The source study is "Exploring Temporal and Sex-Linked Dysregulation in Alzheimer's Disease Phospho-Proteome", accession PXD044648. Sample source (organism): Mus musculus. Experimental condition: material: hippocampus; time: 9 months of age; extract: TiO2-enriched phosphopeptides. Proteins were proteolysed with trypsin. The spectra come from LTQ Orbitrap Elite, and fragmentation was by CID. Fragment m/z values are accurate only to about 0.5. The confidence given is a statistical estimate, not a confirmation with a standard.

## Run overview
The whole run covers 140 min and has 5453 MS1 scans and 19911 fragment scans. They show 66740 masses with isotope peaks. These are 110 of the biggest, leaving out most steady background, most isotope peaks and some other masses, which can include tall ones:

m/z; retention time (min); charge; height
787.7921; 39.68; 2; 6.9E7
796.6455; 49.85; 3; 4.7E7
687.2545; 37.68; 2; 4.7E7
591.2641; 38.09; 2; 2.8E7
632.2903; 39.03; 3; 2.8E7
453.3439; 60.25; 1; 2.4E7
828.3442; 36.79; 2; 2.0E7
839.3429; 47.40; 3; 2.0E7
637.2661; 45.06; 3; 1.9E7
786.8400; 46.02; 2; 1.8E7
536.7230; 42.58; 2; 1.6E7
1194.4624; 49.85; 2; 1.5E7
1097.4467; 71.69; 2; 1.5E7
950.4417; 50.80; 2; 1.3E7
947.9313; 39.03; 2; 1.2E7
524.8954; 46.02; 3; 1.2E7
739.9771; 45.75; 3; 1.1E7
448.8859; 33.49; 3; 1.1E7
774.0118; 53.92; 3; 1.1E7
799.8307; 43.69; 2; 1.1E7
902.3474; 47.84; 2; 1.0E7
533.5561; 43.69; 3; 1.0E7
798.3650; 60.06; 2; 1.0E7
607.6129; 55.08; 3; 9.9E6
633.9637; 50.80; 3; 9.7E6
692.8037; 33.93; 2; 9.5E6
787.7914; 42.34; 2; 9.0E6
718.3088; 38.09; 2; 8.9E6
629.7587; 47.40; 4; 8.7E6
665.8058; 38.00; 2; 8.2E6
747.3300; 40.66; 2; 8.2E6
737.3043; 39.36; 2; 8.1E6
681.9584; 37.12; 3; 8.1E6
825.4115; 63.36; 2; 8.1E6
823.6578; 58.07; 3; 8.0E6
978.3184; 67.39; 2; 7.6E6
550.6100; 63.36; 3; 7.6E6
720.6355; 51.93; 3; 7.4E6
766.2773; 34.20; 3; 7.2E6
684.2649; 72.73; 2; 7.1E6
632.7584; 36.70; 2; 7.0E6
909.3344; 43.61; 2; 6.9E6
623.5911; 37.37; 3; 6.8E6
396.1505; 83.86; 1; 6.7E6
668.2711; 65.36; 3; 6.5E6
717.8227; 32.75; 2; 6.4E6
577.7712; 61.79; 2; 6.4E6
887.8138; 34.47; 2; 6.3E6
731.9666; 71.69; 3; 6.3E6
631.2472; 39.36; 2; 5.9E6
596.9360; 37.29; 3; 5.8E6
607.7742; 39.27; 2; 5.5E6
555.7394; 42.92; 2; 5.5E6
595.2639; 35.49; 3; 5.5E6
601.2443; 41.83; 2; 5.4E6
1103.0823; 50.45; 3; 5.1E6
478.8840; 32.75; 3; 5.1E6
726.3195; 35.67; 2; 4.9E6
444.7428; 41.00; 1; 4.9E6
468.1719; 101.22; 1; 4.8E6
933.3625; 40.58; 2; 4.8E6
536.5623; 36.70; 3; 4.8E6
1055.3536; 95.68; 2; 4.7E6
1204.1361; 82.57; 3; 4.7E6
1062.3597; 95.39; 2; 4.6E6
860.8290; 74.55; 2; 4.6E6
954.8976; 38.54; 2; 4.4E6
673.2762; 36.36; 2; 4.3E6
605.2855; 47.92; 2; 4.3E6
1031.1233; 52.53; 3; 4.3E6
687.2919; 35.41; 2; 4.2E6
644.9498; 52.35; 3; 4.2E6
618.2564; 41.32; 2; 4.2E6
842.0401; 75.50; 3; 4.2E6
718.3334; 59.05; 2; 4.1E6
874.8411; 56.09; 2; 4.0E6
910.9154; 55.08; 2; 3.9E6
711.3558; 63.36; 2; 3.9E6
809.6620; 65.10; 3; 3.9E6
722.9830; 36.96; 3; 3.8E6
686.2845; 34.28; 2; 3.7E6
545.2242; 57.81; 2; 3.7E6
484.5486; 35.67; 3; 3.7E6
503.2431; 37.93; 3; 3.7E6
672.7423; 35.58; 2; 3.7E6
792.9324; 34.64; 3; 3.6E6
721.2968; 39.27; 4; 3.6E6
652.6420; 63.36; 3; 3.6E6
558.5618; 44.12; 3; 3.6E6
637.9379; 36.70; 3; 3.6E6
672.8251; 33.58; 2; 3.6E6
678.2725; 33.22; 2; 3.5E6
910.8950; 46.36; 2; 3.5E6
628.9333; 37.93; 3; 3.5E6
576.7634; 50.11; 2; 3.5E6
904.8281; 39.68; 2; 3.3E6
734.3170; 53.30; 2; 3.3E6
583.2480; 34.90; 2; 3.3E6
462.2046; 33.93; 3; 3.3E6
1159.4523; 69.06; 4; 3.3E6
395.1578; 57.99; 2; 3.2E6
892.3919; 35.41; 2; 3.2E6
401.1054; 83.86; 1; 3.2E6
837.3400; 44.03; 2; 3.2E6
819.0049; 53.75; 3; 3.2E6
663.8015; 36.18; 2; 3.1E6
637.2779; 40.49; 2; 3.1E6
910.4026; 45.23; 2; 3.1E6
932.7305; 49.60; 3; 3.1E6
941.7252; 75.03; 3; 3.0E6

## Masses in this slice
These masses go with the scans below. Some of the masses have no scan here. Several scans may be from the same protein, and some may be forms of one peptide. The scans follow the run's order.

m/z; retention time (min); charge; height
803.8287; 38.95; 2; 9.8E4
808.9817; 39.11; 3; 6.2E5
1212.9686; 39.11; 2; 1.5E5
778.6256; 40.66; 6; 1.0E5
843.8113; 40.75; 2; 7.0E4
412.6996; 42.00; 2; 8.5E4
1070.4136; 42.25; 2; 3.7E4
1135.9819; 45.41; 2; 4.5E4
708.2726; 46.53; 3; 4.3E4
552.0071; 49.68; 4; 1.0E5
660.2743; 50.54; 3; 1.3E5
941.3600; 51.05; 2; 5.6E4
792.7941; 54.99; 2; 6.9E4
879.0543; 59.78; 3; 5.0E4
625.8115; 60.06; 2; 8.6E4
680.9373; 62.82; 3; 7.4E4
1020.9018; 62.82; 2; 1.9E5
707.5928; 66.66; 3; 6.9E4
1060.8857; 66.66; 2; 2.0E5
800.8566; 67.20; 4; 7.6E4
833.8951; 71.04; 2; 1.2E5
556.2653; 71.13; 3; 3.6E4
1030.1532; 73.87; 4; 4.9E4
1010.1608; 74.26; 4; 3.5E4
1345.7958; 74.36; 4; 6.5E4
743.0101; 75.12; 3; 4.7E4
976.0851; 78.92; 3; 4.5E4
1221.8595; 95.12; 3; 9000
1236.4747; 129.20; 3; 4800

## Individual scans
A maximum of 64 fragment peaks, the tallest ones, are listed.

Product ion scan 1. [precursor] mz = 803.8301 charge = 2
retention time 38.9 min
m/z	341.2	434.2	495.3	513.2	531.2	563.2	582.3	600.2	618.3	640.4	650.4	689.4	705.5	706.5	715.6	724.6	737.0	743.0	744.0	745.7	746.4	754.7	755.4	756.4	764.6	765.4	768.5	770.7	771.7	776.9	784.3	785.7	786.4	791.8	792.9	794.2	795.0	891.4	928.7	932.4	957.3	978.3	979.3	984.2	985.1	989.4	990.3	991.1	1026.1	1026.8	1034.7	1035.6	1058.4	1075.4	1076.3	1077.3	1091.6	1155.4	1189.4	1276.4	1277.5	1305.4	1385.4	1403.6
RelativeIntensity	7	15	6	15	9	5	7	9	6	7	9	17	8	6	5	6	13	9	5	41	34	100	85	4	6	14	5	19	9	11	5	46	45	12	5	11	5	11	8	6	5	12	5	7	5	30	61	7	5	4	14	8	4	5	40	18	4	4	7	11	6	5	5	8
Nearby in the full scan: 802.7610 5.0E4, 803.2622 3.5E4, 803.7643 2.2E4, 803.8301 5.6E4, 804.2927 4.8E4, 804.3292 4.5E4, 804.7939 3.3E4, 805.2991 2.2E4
Shortlist:
1) ASATSLSGS(ph)DSETEGK, 0.98
Protein: Cap-specific mRNA (nucleoside-2'-O-)-methyltransferase 1 (Cmtr1, Q9DBC3)
Fragment ions: y(4) = 434.2; y(9)^2+ = 495.3; b(6)-H2O = 513.2; b(6) = 531.2; y(5) = 563.2; b(7)-H2O = 600.2; b(7) = 618.3; y(13)-H3PO4^2+ = 640.4; y(6) = 650.4; y(13)^2+ = 689.4; p-H3PO4^2+ = 754.7; y(7) = 765.4; y(15)^2+ = 768.5; y(9)-H3PO4 = 891.4; y(8) = 932.4; b(10) = 957.3; y(10)-H3PO4 = 978.3; y(10)-H3PO4 isotope = 979.3; y(9) = 989.4; y(10)-H2O = 1058.4; b(12)-H3PO4 = 1075.4; y(10) = 1076.3; y(10) isotope = 1077.3; y(11)-H3PO4 = 1091.6; b(12)-H2O = 1155.4; y(11) = 1189.4; y(12) = 1276.4; y(12) isotope = 1277.5; b(14)-H3PO4 = 1305.4; b(14)-H2O = 1385.4; b(14) = 1403.6

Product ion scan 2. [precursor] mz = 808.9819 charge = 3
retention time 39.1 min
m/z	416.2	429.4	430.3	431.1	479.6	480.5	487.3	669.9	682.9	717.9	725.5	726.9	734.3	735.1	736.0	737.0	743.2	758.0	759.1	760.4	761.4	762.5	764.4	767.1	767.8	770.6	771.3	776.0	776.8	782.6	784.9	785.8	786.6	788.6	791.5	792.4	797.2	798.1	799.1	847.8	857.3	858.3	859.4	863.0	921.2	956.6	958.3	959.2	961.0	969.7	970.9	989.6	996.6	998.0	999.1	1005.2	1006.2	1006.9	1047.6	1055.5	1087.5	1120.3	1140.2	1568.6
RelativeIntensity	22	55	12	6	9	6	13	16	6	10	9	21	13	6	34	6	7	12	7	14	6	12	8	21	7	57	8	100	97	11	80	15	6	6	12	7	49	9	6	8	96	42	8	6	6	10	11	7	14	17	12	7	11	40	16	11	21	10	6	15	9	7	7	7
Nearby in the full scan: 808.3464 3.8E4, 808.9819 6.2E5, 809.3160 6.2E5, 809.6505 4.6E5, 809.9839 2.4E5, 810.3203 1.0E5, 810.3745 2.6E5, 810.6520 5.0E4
Shortlist:
1) GEEDGPEERS(ph)GDETPGSEAPGDK, 0.99
Protein: Heterogeneous nuclear ribonucleoprotein U-like protein 2 (Hnrnpul2, Q00PI9)
Fragment ions: y(4) = 416.2; y(9)^2+ = 429.4; b(4) = 431.1; y(10)^2+ = 479.6; y(5) = 487.3; b(12)^2+ = 669.9; b(13)^2+ = 734.3; b(14)-H3PO4^2+ = 736.0; y(8)-NH3 = 743.2; y(8) = 760.4; y(8) isotope = 761.4; p-H3PO4^3+ = 776.0; b(14)^2+ = 784.9; y(16)-NH3^2+ or y(16)-H2O^2+ = 847.8; y(9) = 857.3; y(9) isotope = 858.3; b(19)-H3PO4^2+ = 956.6; y(10) = 958.3; y(10) isotope = 959.2; y(18)^2+ or b(18)^2+ = 969.7; y(19)^2+ = 998.0; b(19)^2+ or b(20)-H3PO4^2+ = 1005.2; y(20)^2+ = 1055.5; y(11) = 1087.5; b(14) = 1568.6

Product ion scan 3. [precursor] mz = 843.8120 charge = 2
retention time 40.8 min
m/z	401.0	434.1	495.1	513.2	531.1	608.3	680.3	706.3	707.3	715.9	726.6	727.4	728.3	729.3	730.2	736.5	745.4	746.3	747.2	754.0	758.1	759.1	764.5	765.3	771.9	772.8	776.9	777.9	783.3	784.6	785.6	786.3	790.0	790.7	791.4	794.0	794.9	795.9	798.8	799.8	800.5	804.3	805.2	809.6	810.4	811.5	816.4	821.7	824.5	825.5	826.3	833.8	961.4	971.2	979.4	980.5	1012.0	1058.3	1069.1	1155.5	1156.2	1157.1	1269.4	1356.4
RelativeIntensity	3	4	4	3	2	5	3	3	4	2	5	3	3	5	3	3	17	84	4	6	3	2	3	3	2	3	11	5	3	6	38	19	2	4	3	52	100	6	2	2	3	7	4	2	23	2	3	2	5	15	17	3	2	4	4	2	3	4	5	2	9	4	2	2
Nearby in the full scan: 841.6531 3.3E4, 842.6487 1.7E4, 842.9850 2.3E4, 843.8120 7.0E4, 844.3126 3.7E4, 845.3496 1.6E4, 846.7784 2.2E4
Shortlist:
1) ASATSLSGS(ph)DS(ph)ETEGK, 0.30
2) ASATSLSGS(ph)DSET(ph)EGK, 0.30
3) ASATSLS(ph)GS(ph)DSETEGK, 0.10
4) ASATSLS(ph)GSDSET(ph)EGK, 0.10
Protein: Cap-specific mRNA (nucleoside-2'-O-)-methyltransferase 1 (Cmtr1, Q9DBC3), if the peptide is right
Fragment ions (top candidate): y(4) = 434.1; b(6)-H2O = 513.2; b(6) = 531.1; p-H3PO4^2+ = 794.9; y(10)-H3PO4 = 1058.3; b(12)-H3PO4 = 1155.5; y(10) = 1156.2; y(10) isotope = 1157.1; y(11) = 1269.4; y(12) = 1356.4

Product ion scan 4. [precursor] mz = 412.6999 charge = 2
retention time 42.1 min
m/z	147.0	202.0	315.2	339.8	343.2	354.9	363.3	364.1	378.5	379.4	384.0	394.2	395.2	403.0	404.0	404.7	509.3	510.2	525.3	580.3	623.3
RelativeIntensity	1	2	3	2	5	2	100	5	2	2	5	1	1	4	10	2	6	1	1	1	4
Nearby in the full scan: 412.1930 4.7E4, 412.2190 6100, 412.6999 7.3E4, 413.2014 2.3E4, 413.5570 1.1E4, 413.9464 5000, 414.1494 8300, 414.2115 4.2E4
Shortlist:
1) SNS(ph)LPVK, 0.90
Protein: Calmin (Clmn, Q8C5W0)
Fragment ions: y(3) = 343.2; p-H3PO4^2+ = 363.3; b(4)-H3PO4 = 384.0; p-H2O^2+ = 404.0; y(5)-H3PO4 = 525.3; b(6)-H3PO4 = 580.3; y(5) = 623.3

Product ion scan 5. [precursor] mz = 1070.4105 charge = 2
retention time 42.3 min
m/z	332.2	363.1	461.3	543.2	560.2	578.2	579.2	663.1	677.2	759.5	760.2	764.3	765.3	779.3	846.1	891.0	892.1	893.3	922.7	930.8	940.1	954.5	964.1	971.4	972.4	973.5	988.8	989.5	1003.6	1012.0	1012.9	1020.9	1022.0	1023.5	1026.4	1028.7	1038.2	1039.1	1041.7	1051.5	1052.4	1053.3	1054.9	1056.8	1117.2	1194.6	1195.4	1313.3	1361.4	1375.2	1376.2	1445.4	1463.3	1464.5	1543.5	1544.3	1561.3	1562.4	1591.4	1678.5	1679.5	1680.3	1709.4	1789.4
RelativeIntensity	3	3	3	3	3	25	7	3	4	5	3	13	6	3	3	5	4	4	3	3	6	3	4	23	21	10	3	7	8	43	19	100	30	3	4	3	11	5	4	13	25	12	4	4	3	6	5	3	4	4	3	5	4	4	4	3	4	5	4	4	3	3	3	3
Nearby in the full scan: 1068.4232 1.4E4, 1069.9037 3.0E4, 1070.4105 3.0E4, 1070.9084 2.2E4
Shortlist:
1) M(ox)LAESDDS(ph)GDEESVSQTDK isolated at M+1, 0.98
Protein: Oxysterol-binding protein 1 (Osbp, Q3B7Z2)
Fragment ions: b(3) = 332.2; y(3) = 363.1; b(4) = 461.3; y(5) = 578.2; y(5) isotope = 579.2; b(6) = 663.1; y(6) = 677.2; b(7)-H2O = 760.2; y(7) = 764.3; y(7) isotope = 765.3; y(17)-H3PO4^2+ = 891.0; y(8) = 893.3; p-H3PO4^2+ = 1020.9; b(10) = 1117.2; y(11) = 1194.6; y(11) isotope = 1195.4; y(12) = 1361.4; b(12) = 1375.2; b(12) isotope = 1376.2; b(14)-H3PO4 = 1463.3; b(14)-H3PO4 isotope = 1464.5; b(14)-H2O = 1543.5; b(14)-H2O isotope = 1544.3; b(14) = 1561.3; y(14) = 1591.4

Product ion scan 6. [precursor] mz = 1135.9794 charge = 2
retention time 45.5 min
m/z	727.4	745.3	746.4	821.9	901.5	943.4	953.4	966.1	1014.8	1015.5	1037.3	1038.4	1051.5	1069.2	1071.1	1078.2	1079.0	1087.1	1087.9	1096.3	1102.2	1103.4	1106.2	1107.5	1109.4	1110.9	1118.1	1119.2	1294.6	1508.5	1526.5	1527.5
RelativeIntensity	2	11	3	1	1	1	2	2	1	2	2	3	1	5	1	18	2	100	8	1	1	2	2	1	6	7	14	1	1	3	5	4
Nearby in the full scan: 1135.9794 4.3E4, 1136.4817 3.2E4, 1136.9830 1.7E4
Shortlist:
1) (ac)-AESGGSSGSSQS(ph)PERPSSLADR, 0.65
2) (ac)-AESGGSS(ph)GSSQSPERPSSLADR, 0.05
3) (ac)-AESGGSSGSS(ph)QSPERPSSLADR, 0.05
4) (ac)-AESGGSSGS(ph)SQSPERPSSLADR, 0.05
Protein: Kelch-like protein 26 (Klhl26, Q8BGY4)
Fragment ions (top candidate): y(7) = 745.3; y(7) isotope = 746.4; y(8) = 901.5; p-H3PO4^2+ = 1087.1; b(15)-H2O = 1508.5; b(15) = 1526.5; b(15) isotope = 1527.5

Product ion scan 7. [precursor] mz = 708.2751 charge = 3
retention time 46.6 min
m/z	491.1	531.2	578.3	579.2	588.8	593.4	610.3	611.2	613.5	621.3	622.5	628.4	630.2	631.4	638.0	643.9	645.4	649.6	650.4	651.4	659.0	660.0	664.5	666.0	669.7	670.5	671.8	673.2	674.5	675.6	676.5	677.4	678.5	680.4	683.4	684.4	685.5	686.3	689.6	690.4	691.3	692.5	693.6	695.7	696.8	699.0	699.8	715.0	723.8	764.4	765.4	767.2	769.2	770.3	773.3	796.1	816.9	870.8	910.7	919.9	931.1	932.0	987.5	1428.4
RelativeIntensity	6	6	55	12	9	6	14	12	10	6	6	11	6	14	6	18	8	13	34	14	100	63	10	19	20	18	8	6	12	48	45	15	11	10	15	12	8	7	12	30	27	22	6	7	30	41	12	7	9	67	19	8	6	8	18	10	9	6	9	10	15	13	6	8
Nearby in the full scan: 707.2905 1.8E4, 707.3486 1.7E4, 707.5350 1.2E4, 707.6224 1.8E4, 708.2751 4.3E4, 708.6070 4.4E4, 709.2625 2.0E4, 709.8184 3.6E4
Shortlist:
1) MLAESDDS(ph)GDEESVSQTDK, 0.50
2) MLAES(ph)DDSGDEESVSQTDK, 0.35
Protein: Oxysterol-binding protein 1 (Osbp, Q3B7Z2)
Fragment ions (top candidate): y(4) = 491.1; y(5) = 578.3; y(5) isotope = 579.2; b(12)-H3PO4^2+ = 631.4; p-H3PO4^3+ = 675.6; b(12)^2+ = 680.4; b(13)-H2O^2+ = 715.0; b(13)^2+ = 723.8; y(7) = 764.4; y(7) isotope = 765.4; b(14)^2+ = 773.3; b(15)^2+ = 816.9; y(18)-H2O^2+ = 987.5; b(13)-H2O = 1428.4

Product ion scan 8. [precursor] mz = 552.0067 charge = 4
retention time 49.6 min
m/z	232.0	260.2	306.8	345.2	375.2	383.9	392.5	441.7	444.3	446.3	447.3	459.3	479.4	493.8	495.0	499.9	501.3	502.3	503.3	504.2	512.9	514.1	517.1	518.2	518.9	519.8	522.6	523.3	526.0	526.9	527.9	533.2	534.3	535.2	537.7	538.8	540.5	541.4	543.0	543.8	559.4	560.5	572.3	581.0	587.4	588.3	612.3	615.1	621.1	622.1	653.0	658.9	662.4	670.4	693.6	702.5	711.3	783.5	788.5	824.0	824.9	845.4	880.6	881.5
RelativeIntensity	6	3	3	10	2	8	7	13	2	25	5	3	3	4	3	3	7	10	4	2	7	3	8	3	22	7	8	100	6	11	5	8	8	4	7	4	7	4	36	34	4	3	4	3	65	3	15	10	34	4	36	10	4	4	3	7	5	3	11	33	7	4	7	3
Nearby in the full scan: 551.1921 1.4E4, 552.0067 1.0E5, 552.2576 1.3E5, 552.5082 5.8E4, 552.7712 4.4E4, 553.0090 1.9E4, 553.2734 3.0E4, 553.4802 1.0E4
Shortlist:
1) DASPGRGSHSQSSS(ph)PGALTLGR, 0.45
2) DAS(ph)PGRGSHSQSSSPGALTLGR, 0.30
3) DASPGRGSHSQSS(ph)SPGALTLGR, 0.10
4) DASPGRGSHSQS(ph)SSPGALTLGR, 0.05
Protein: Synapsin-1 (Syn1, O88935)
Fragment ions (top candidate): y(2) = 232.0; y(3) = 345.2; y(4) = 446.3; y(4) isotope = 447.3; y(15)^3+ = 522.6; y(5) = 559.4; b(18)^3+ = 587.4; b(19)^3+ = 621.1; b(20)^3+ = 658.9; b(16)^2+ = 788.5; b(17)^2+ = 824.0

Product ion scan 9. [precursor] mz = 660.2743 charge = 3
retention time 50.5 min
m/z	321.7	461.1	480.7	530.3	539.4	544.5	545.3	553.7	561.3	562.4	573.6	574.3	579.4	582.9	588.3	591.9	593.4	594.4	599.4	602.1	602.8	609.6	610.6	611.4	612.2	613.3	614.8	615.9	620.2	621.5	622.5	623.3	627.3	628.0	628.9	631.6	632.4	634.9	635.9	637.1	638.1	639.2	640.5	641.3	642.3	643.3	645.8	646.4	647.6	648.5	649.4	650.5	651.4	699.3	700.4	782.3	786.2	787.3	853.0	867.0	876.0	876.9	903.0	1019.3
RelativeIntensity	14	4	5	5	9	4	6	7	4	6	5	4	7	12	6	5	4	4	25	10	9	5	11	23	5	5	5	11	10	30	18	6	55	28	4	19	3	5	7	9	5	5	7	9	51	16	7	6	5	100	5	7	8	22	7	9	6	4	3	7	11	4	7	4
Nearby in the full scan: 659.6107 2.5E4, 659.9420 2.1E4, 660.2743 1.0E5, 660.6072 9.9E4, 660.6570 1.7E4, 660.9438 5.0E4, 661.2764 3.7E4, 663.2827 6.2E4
Shortlist:
1) RASQSS(ph)LES(ph)SSGPPC(cam)IR, 0.25
2) RAS(ph)QSS(ph)LESSSGPPC(cam)IR, 0.15
3) RASQS(ph)S(ph)LESSSGPPC(cam)IR, 0.15
4) RASQSS(ph)LESS(ph)SGPPC(cam)IR, 0.10
Protein: Regulating synaptic membrane exocytosis protein 1 (Rims1, Q99NE5), if the peptide is right
Fragment ions (top candidate): y(5)^2+ = 321.7; b(5) = 530.3; y(4) = 545.3; b(9)^2+ = 553.7; b(11)-H3PO4^2+ = 591.9; b(6)-H3PO4 = 599.4; b(12)-H3PO4^2+ = 620.2; p-H3PO4^3+ = 627.3; y(5) = 642.3; y(5) isotope = 643.3; y(6) = 699.3; y(6) isotope = 700.4; a(7) = 782.3; y(7) = 786.2; y(7) isotope = 787.3

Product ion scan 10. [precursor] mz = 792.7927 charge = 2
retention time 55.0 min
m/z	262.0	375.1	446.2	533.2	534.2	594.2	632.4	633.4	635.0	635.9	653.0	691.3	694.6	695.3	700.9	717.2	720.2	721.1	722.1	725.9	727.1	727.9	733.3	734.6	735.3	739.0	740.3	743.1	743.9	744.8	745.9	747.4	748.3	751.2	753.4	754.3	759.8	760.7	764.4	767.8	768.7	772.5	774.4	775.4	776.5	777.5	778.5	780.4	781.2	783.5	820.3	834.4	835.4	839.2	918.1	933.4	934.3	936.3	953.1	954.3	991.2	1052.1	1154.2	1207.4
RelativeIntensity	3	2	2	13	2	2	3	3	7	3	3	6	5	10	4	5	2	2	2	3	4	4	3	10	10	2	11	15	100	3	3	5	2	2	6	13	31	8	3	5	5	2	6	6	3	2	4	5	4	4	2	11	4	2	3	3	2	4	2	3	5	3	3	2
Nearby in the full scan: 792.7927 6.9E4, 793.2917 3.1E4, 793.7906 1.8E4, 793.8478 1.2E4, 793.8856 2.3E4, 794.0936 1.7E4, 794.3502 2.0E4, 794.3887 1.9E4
Shortlist:
1) S(ph)SDS(ph)DVSDVSAISR, 0.40
2) S(ph)S(ph)DSDVSDVSAISR, 0.30
3) SS(ph)DS(ph)DVSDVSAISR, 0.25
Protein: Regulating synaptic membrane exocytosis protein 1 (Rims1, Q99NE5)
Fragment ions (top candidate): y(2) = 262.0; y(3) = 375.1; y(4) = 446.2; y(5) = 533.2; y(5) isotope = 534.2; y(6) = 632.4; b(6)-H3PO4 = 653.0; b(7)-H3PO4 = 740.3; p-H3PO4^2+ = 743.9; y(7) = 747.4; y(7) isotope = 748.3; b(6) = 751.2; b(7)-H2O = 820.3; y(8) = 834.4; y(8) isotope = 835.4; y(9) = 933.4; y(9) isotope = 934.3; b(8) = 953.1; b(9)-H3PO4 = 954.3

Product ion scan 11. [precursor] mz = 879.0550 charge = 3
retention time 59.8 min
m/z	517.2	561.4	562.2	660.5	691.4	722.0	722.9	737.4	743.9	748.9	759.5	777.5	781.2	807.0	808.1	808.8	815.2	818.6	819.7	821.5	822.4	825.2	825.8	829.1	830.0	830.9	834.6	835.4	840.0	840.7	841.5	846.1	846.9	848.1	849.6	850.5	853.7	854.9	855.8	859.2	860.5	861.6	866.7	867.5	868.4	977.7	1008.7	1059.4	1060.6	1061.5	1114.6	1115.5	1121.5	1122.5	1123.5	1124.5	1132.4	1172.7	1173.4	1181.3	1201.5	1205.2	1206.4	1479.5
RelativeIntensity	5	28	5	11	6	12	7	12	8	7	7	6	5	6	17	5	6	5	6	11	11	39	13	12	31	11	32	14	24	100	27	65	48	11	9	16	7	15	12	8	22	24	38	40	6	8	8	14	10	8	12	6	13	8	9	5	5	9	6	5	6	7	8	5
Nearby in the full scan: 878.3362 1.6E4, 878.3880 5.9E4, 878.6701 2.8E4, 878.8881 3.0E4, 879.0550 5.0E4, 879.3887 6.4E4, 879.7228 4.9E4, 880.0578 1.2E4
Shortlist:
1) QSLGES(ph)PRTLS(ph)PTPSAEGYQDVR, 0.45
2) QS(ph)LGESPRTLS(ph)PTPSAEGYQDVR, 0.25
3) QSLGES(ph)PRTLSPT(ph)PSAEGYQDVR, 0.05
Protein: Actin-binding LIM protein 1 (Ablim1, Q8K4G5), if the peptide is right
Fragment ions (top candidate): y(4) = 517.2; y(10)^2+ = 561.4; y(12)^2+ = 660.5; y(6) = 737.4; y(13)^2+ = 743.9; b(13)-H2O^2+ = 748.9; p-H3PO4^3+ = 846.1; y(7) = 866.7; y(17)^2+ = 977.7; y(10) = 1121.5; y(10) isotope = 1122.5; b(21)-H2O^2+ = 1172.7; y(22)-H3PO4^2+ = 1205.2

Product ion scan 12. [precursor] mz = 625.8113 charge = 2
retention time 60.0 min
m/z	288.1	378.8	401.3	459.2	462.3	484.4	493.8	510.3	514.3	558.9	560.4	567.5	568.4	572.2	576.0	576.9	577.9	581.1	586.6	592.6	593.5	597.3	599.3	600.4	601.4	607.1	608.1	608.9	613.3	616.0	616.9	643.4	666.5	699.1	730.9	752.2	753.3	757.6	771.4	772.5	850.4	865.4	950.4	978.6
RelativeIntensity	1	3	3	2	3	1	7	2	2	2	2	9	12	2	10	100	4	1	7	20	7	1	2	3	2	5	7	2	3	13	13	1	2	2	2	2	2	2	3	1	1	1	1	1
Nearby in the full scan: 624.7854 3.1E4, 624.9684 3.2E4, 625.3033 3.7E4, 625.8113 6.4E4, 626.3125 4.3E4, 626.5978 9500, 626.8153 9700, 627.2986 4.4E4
Shortlist:
1) S(ph)PSQQEILLR, 0.95
Protein: Diacylglycerol lipase-alpha (Dagla, Q6WQJ1)
Fragment ions: y(3) = 401.3; b(4)-H2O = 462.3; y(8)^2+ = 493.8; b(5)-H3PO4 = 510.3; p-H3PO4^2+ = 576.9; b(5) = 608.1; b(5) isotope = 608.9; b(7)-H3PO4 = 752.2; y(6) = 771.4; y(6) isotope = 772.5; b(8)-H3PO4 = 865.4; b(9)-H3PO4 = 978.6

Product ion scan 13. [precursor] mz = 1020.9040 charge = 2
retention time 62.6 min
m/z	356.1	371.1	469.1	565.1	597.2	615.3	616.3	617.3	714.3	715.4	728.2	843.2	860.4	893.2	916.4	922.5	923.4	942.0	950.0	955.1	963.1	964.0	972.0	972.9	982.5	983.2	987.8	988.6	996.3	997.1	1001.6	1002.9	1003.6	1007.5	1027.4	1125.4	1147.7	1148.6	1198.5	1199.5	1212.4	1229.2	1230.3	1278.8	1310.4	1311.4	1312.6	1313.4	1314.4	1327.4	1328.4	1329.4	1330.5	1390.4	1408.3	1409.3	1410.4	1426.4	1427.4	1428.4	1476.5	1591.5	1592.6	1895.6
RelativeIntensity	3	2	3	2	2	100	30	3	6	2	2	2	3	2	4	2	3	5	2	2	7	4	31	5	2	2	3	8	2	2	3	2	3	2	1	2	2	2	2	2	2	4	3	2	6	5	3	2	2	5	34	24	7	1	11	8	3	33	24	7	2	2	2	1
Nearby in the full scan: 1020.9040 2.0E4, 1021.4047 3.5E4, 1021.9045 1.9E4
Shortlist:
1) SAYQDYDS(ph)DSDVPEELK, 0.95
Protein: Syndetin (Vps50, Q8CI71)
Fragment ions: y(3)-H2O = 371.1; y(5)-H2O = 597.2; y(5) = 615.3; y(5) isotope = 616.3; y(6) = 714.3; y(6) isotope = 715.4; y(14)^2+ = 860.4; y(8) = 916.4; y(15)^2+ = 942.0; p-H3PO4^2+ = 972.0; b(9)-H3PO4 = 1027.4; b(9) = 1125.4; y(10) = 1198.5; y(10) isotope = 1199.5; b(11)-NH3 = 1310.4; b(11)-NH3 isotope = 1311.4; b(11) = 1327.4; b(12)-H3PO4 = 1328.4; b(12)-H3PO4 isotope = 1329.4; b(12)-H2O = 1408.3; b(12)-H2O isotope = 1409.3; b(12) = 1426.4; b(12) isotope = 1427.4; y(12) = 1476.5; y(13) = 1591.5; y(13) isotope = 1592.6

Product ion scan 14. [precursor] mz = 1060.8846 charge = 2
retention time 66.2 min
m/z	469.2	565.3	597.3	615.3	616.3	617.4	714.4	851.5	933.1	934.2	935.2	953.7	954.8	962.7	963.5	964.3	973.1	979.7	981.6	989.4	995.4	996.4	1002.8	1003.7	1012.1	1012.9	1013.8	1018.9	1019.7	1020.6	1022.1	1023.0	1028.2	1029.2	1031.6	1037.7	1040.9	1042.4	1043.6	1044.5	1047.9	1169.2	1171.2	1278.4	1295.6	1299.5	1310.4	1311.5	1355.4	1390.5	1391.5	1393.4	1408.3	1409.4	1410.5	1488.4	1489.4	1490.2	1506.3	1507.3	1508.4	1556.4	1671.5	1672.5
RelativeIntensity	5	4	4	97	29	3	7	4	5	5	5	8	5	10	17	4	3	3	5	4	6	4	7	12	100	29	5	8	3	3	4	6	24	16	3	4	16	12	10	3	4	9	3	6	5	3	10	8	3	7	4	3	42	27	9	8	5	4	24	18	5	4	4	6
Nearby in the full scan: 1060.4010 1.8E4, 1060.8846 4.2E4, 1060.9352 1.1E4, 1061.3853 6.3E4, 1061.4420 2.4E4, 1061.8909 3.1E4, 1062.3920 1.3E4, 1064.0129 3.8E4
Compared with scan 13, the neutral mass is about 79.96 Da heavier. The peaks in common include that scan's y(5) and y(6). Moved by the same mass: that scan's b(12) to 1506.3, y(10) to 1278.4, y(12) to 1556.4, y(13) to 1671.5.
Shortlist:
1) SAYQDYDS(ph)DS(ph)DVPEELK, 0.98
Protein: Syndetin (Vps50, Q8CI71)
Fragment ions: b(5) = 565.3; y(5)-H2O = 597.3; y(5) = 615.3; y(5) isotope = 616.3; y(6) = 714.4; y(14)-H3PO4^2+ = 851.5; y(15)-H3PO4^2+ = 933.1; p-H3PO4^2+ = 1012.1; y(10) = 1278.4; y(11)-H3PO4 = 1295.6; y(11) = 1393.4; b(12)-H3PO4 = 1408.3; b(12)-H3PO4 isotope = 1409.4; b(12)-H2O = 1488.4; b(12) = 1506.3; b(12) isotope = 1507.3; y(12) = 1556.4; y(13) = 1671.5

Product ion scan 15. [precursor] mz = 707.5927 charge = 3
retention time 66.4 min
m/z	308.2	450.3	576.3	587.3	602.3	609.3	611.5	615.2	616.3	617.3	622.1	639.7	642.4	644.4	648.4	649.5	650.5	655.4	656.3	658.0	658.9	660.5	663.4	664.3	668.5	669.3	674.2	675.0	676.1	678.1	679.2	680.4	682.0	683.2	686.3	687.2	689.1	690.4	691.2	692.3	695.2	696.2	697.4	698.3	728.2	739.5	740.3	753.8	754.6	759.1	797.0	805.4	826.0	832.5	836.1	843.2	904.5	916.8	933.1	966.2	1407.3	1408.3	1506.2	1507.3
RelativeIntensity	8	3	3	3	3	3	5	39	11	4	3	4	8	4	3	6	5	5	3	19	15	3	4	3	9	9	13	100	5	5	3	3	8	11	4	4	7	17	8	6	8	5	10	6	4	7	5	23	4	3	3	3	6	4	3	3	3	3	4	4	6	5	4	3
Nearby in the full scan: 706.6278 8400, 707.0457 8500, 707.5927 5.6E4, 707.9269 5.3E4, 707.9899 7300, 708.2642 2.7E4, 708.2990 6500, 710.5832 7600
Shortlist:
1) SAYQDYDS(ph)DS(ph)DVPEELK, 0.90
Protein: Syndetin (Vps50, Q8CI71)
Fragment ions: y(5)^2+ = 308.2; b(4) = 450.3; y(5) = 615.2; y(5) isotope = 616.3; y(10)^2+ = 639.7; y(11)-H3PO4^2+ = 648.4; b(11)-H3PO4^2+ = 655.4; p-H3PO4^3+ = 675.0; y(11)^2+ or y(6)-NH3 = 697.4; b(6) = 728.2; b(12)^2+ or b(13)-H3PO4^2+ = 753.8; b(7) = 843.2; y(15)-H3PO4^2+ = 933.1; b(11) = 1407.3

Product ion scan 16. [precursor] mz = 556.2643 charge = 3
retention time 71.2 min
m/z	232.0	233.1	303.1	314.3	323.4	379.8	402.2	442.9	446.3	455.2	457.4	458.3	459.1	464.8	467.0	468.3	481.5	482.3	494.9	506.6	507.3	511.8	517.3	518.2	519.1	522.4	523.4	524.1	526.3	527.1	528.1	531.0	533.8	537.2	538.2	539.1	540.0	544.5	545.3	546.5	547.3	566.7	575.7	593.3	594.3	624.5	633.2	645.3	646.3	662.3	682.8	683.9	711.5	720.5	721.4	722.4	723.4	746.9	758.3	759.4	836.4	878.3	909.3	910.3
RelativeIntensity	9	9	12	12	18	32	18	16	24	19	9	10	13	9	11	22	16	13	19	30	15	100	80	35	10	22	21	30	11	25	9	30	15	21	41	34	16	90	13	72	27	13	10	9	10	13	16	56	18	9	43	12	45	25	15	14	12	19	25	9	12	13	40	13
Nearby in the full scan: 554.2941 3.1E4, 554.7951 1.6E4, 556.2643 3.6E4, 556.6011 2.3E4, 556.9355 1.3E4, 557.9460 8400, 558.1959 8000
Shortlist:
1) NLGS(ph)INTELQDVQR, 0.98
Protein: Vesicle-trafficking protein SEC22b (Sec22b, O08547)
Fragment ions: y(2) = 303.1; y(6)^2+ = 379.8; y(3) = 402.2; b(8)^2+ = 455.2; y(8)^2+ = 494.9; b(9)^2+ = 511.8; y(4) = 517.3; y(4) isotope = 518.2; b(10)^2+ = 575.7; y(5) = 645.3; y(5) isotope = 646.3; b(12)^2+ = 682.8; y(12)^2+ = 720.5; b(13)^2+ = 746.9; y(6) = 758.3; y(6) isotope = 759.4; b(8) = 909.3; b(8) isotope = 910.3

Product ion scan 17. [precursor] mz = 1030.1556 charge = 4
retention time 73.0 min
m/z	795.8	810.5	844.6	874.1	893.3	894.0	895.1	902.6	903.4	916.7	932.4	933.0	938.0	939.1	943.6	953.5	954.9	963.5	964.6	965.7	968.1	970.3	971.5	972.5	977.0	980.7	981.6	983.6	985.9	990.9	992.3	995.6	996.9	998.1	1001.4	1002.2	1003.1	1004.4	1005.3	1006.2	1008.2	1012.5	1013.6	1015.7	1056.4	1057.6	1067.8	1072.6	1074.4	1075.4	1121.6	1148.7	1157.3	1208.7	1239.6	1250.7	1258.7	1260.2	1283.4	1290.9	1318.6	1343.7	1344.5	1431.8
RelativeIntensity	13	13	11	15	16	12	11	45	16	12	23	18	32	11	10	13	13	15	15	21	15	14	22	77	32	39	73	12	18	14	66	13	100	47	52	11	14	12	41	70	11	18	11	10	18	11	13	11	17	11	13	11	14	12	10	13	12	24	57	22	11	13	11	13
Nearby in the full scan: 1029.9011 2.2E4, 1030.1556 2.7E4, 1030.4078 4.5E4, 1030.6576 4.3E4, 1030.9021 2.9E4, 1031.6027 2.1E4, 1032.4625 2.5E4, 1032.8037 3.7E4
Shortlist:
1) AASGITNQMSIDELS(ph)PC(cam)EEEAPSS(ph)PAEDEHNQNGNLD isolated at M+1, 0.50
2) AASGITNQMSIDELS(ph)PC(cam)EEEAPSS(ph)PAEDEHNQN(deam)GNLD, 0.15
3) AASGITNQMSIDELS(ph)PC(cam)EEEAPS(ph)SPAEDEHNQNGNLD isolated at M+1, 0.10
Protein: Dual specificity calcium/calmodulin-dependent 3',5'-cyclic nucleotide phosphodiesterase 1B (Pde1b, Q01065), if the peptide is right
Fragment ions (top candidate): y(16)^2+ = 902.6; y(17)^2+ = 938.0; p-H3PO4^4+ = 1005.3; b(11) = 1074.4; b(11) isotope = 1075.4; y(22)^2+ = 1260.2; b(13) = 1318.6; y(23)^2+ = 1343.7; b(14) = 1431.8

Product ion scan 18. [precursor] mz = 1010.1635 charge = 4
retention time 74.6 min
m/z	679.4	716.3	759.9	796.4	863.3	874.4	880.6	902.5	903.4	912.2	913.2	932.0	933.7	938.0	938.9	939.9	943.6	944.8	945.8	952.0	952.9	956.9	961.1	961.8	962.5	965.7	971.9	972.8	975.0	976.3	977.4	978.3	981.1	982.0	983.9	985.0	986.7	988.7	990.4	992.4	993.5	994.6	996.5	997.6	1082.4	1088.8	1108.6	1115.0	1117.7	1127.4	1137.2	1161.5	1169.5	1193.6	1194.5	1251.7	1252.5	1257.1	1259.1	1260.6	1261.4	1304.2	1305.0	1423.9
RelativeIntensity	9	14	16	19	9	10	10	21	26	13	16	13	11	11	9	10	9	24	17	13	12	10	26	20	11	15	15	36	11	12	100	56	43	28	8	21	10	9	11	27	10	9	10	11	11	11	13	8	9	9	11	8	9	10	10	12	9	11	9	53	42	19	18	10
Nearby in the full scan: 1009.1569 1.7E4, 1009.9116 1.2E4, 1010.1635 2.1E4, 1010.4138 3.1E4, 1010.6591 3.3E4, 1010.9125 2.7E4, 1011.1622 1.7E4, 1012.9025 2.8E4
Shortlist:
1) AASGITNQMSIDELSPC(cam)EEEAPS(ph)SPAEDEHNQN(deam)GNLD, 0.30
2) AASGITNQMSIDELSPC(cam)EEEAPSS(ph)PAEDEHNQNGNLD isolated at M+1, 0.10
3) AASGITNQMSIDELSPC(cam)EEEAPS(ph)SPAEDEHNQNGN(deam)LD, 0.05
4) AASGITNQMSIDELSPC(cam)EEEAPS(ph)SPAEDEHN(deam)QNGNLD, 0.05
Protein: Dual specificity calcium/calmodulin-dependent 3',5'-cyclic nucleotide phosphodiesterase 1B (Pde1b, Q01065), if the peptide is right
Fragment ions (top candidate): y(8) = 912.2; y(22)^2+ = 1260.6; y(23)^2+ = 1304.2

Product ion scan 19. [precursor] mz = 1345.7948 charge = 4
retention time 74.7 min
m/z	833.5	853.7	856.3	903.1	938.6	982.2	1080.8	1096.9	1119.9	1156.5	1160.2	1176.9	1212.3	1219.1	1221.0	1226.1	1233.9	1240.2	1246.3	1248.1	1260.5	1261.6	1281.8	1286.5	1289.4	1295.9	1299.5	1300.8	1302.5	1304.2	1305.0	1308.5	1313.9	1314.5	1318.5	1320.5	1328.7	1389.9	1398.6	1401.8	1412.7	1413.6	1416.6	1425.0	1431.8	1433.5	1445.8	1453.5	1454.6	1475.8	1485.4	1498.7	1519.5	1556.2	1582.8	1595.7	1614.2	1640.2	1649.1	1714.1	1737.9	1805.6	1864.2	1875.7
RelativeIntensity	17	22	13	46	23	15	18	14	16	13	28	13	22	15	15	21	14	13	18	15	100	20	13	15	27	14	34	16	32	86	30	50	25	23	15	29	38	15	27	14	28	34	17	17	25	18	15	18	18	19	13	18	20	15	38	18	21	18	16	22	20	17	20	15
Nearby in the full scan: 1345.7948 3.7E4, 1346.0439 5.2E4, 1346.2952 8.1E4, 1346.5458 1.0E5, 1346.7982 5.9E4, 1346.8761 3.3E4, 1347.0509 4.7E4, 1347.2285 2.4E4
Shortlist: unknown

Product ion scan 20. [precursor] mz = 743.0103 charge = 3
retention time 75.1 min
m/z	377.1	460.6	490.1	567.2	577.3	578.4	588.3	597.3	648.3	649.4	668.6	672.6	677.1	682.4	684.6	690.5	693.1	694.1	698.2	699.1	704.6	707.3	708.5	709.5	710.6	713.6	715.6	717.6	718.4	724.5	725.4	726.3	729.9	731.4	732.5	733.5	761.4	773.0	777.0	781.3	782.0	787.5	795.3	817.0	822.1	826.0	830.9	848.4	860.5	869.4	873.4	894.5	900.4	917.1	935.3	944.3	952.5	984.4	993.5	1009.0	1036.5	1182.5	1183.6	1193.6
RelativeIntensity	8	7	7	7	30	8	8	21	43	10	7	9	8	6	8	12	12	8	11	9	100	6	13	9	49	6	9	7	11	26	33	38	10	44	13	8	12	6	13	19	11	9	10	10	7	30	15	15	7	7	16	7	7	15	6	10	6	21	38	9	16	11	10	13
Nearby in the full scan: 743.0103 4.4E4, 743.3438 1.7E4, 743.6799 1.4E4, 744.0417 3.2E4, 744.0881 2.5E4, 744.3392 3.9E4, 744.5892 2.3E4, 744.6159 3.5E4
Shortlist:
1) GS(ph)PTGSSPNNASELSLASLTEK, 0.40
2) GSPTGS(ph)SPNNASELSLASLTEK, 0.20
3) GSPTGSS(ph)PNNASELSLASLTEK, 0.15
4) GSPT(ph)GSSPNNASELSLASLTEK, 0.10
Protein: Cytospin-B (Specc1, Q5SXY1)
Fragment ions (top candidate): y(3) = 377.1; b(6) = 567.2; y(5) = 577.3; y(5) isotope = 578.4; y(6) = 648.3; y(6) isotope = 649.4; b(14)^2+ = 690.5; p-H3PO4^3+ = 710.6; y(7) = 761.4; b(17)-H3PO4^2+ = 777.0; b(16)-H2O^2+ = 781.3; y(15)^2+ = 787.5; b(17)-H2O^2+ = 817.0; y(16)-H2O^2+ = 822.1; b(17)^2+ = 826.0; y(16)^2+ = 830.9; y(8) = 848.4; b(18)-H2O^2+ = 860.5; b(18)^2+ = 869.4; b(19)-H2O^2+ = 917.1; b(11)-H3PO4 = 952.5; y(21)-H3PO4^2+ = 1036.5

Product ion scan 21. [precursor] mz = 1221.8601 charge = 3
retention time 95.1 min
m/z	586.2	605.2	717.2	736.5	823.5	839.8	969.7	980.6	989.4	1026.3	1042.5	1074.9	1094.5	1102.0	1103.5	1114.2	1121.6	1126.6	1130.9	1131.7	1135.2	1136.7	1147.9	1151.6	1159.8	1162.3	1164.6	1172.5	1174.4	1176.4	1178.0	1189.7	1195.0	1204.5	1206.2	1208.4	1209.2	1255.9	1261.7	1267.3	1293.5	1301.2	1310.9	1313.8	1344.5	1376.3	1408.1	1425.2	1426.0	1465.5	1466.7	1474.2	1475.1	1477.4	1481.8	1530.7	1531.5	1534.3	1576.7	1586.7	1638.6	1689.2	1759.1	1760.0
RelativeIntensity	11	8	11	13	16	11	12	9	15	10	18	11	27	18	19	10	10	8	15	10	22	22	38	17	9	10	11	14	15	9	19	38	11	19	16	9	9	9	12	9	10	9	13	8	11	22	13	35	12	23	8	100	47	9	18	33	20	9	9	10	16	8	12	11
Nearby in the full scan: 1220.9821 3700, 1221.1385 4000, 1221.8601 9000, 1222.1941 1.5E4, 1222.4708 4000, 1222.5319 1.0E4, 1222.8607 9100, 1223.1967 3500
Shortlist:
1) (ac)-MITSELPVLQDS(ph)TNETTAHS(ph)DAGSELEETEVK, 0.20
2) (ac)-MITSELPVLQDS(ph)TNETTAHSDAGS(ph)ELEETEVK, 0.15
3) (ac)-MITSELPVLQDSTNETTAHS(ph)DAGS(ph)ELEETEVK, 0.05
4) (ac)-MITSELPVLQDS(ph)TNET(ph)TAHSDAGSELEETEVK, 0.05
Protein: Cohesin subunit SA-1 (Stag1, Q9D3E6), if the peptide is right
Fragment ions (top candidate): b(5)-H2O = 586.2; y(5) = 605.2; y(10)-NH3 = 1103.5; y(30)^3+ or a(10) = 1126.6; y(22)^2+ = 1255.9; b(23)^2+ = 1301.2; b(24)^2+ = 1344.5; y(24)^2+ = 1376.3; y(26)-H3PO4^2+ or y(25)^2+ = 1425.2; y(26)^2+ = 1474.2; y(27)^2+ = 1530.7; y(29)^2+ = 1638.6; y(30)^2+ = 1689.2; b(31)^2+ = 1759.1

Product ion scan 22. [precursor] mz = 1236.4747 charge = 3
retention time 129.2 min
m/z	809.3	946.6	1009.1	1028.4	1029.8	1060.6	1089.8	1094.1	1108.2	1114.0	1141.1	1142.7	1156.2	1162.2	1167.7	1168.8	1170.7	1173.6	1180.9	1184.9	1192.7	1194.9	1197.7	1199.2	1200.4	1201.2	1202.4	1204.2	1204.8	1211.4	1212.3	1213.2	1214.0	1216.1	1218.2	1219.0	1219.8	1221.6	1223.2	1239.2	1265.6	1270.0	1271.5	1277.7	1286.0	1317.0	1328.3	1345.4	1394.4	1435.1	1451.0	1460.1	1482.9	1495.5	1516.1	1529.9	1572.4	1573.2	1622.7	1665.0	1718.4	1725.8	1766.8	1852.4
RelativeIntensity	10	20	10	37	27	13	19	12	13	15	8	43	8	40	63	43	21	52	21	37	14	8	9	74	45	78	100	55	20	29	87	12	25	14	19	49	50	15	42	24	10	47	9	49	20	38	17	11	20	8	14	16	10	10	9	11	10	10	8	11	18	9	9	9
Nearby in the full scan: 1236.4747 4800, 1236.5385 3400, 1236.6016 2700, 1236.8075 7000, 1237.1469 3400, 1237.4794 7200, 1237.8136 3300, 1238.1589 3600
Shortlist: no confident match

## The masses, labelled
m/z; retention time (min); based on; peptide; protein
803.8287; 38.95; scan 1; ASATSLSGS(ph)DSETEGK; Cmtr1
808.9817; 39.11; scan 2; GEEDGPEERS(ph)GDETPGSEAPGDK; Hnrnpul2
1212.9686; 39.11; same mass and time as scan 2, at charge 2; GEEDGPEERS(ph)GDETPGSEAPGDK; Hnrnpul2
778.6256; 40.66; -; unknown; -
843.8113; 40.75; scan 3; ASATSLSGS(ph)DS(ph)ETEGK (only a guess); Cmtr1, if the peptide is right
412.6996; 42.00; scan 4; SNS(ph)LPVK; Clmn
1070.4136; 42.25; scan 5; M(ox)LAESDDS(ph)GDEESVSQTDK isolated at M+1; Osbp
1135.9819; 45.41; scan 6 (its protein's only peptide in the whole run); (ac)-AESGGSSGSSQS(ph)PERPSSLADR (site uncertain); Klhl26 (rests on one peptide)
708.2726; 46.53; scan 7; MLAESDDS(ph)GDEESVSQTDK (site uncertain); Osbp
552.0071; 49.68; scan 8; DASPGRGSHSQSSS(ph)PGALTLGR (site uncertain); Syn1
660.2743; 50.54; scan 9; RASQSS(ph)LES(ph)SSGPPC(cam)IR (only a guess); Rims1, if the peptide is right
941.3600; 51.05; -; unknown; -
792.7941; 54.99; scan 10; S(ph)SDS(ph)DVSDVSAISR (site uncertain); Rims1
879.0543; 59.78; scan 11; QSLGES(ph)PRTLS(ph)PTPSAEGYQDVR (only a guess); Ablim1, if the peptide is right
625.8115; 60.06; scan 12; S(ph)PSQQEILLR; Dagla
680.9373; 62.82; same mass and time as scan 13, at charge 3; SAYQDYDS(ph)DSDVPEELK; Vps50
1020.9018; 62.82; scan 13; SAYQDYDS(ph)DSDVPEELK; Vps50
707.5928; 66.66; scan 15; SAYQDYDS(ph)DS(ph)DVPEELK; Vps50
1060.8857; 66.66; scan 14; SAYQDYDS(ph)DS(ph)DVPEELK; Vps50
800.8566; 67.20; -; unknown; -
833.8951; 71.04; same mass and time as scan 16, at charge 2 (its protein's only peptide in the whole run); NLGS(ph)INTELQDVQR; Sec22b (rests on one peptide)
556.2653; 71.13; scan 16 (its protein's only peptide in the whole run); NLGS(ph)INTELQDVQR; Sec22b (rests on one peptide)
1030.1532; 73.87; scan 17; AASGITNQMSIDELS(ph)PC(cam)EEEAPSS(ph)PAEDEHNQNGNLD isolated at M+1 (uncertain); Pde1b, if the peptide is right
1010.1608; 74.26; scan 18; AASGITNQMSIDELSPC(cam)EEEAPS(ph)SPAEDEHNQN(deam)GNLD (only a guess); Pde1b, if the peptide is right
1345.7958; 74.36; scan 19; unknown; -
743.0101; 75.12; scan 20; GS(ph)PTGSSPNNASELSLASLTEK (site uncertain); Specc1
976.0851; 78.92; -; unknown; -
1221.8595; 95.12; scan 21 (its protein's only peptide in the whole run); (ac)-MITSELPVLQDS(ph)TNETTAHS(ph)DAGSELEETEVK (only a guess); Stag1, if the peptide is right (rests on one peptide)
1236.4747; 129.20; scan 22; unknown; -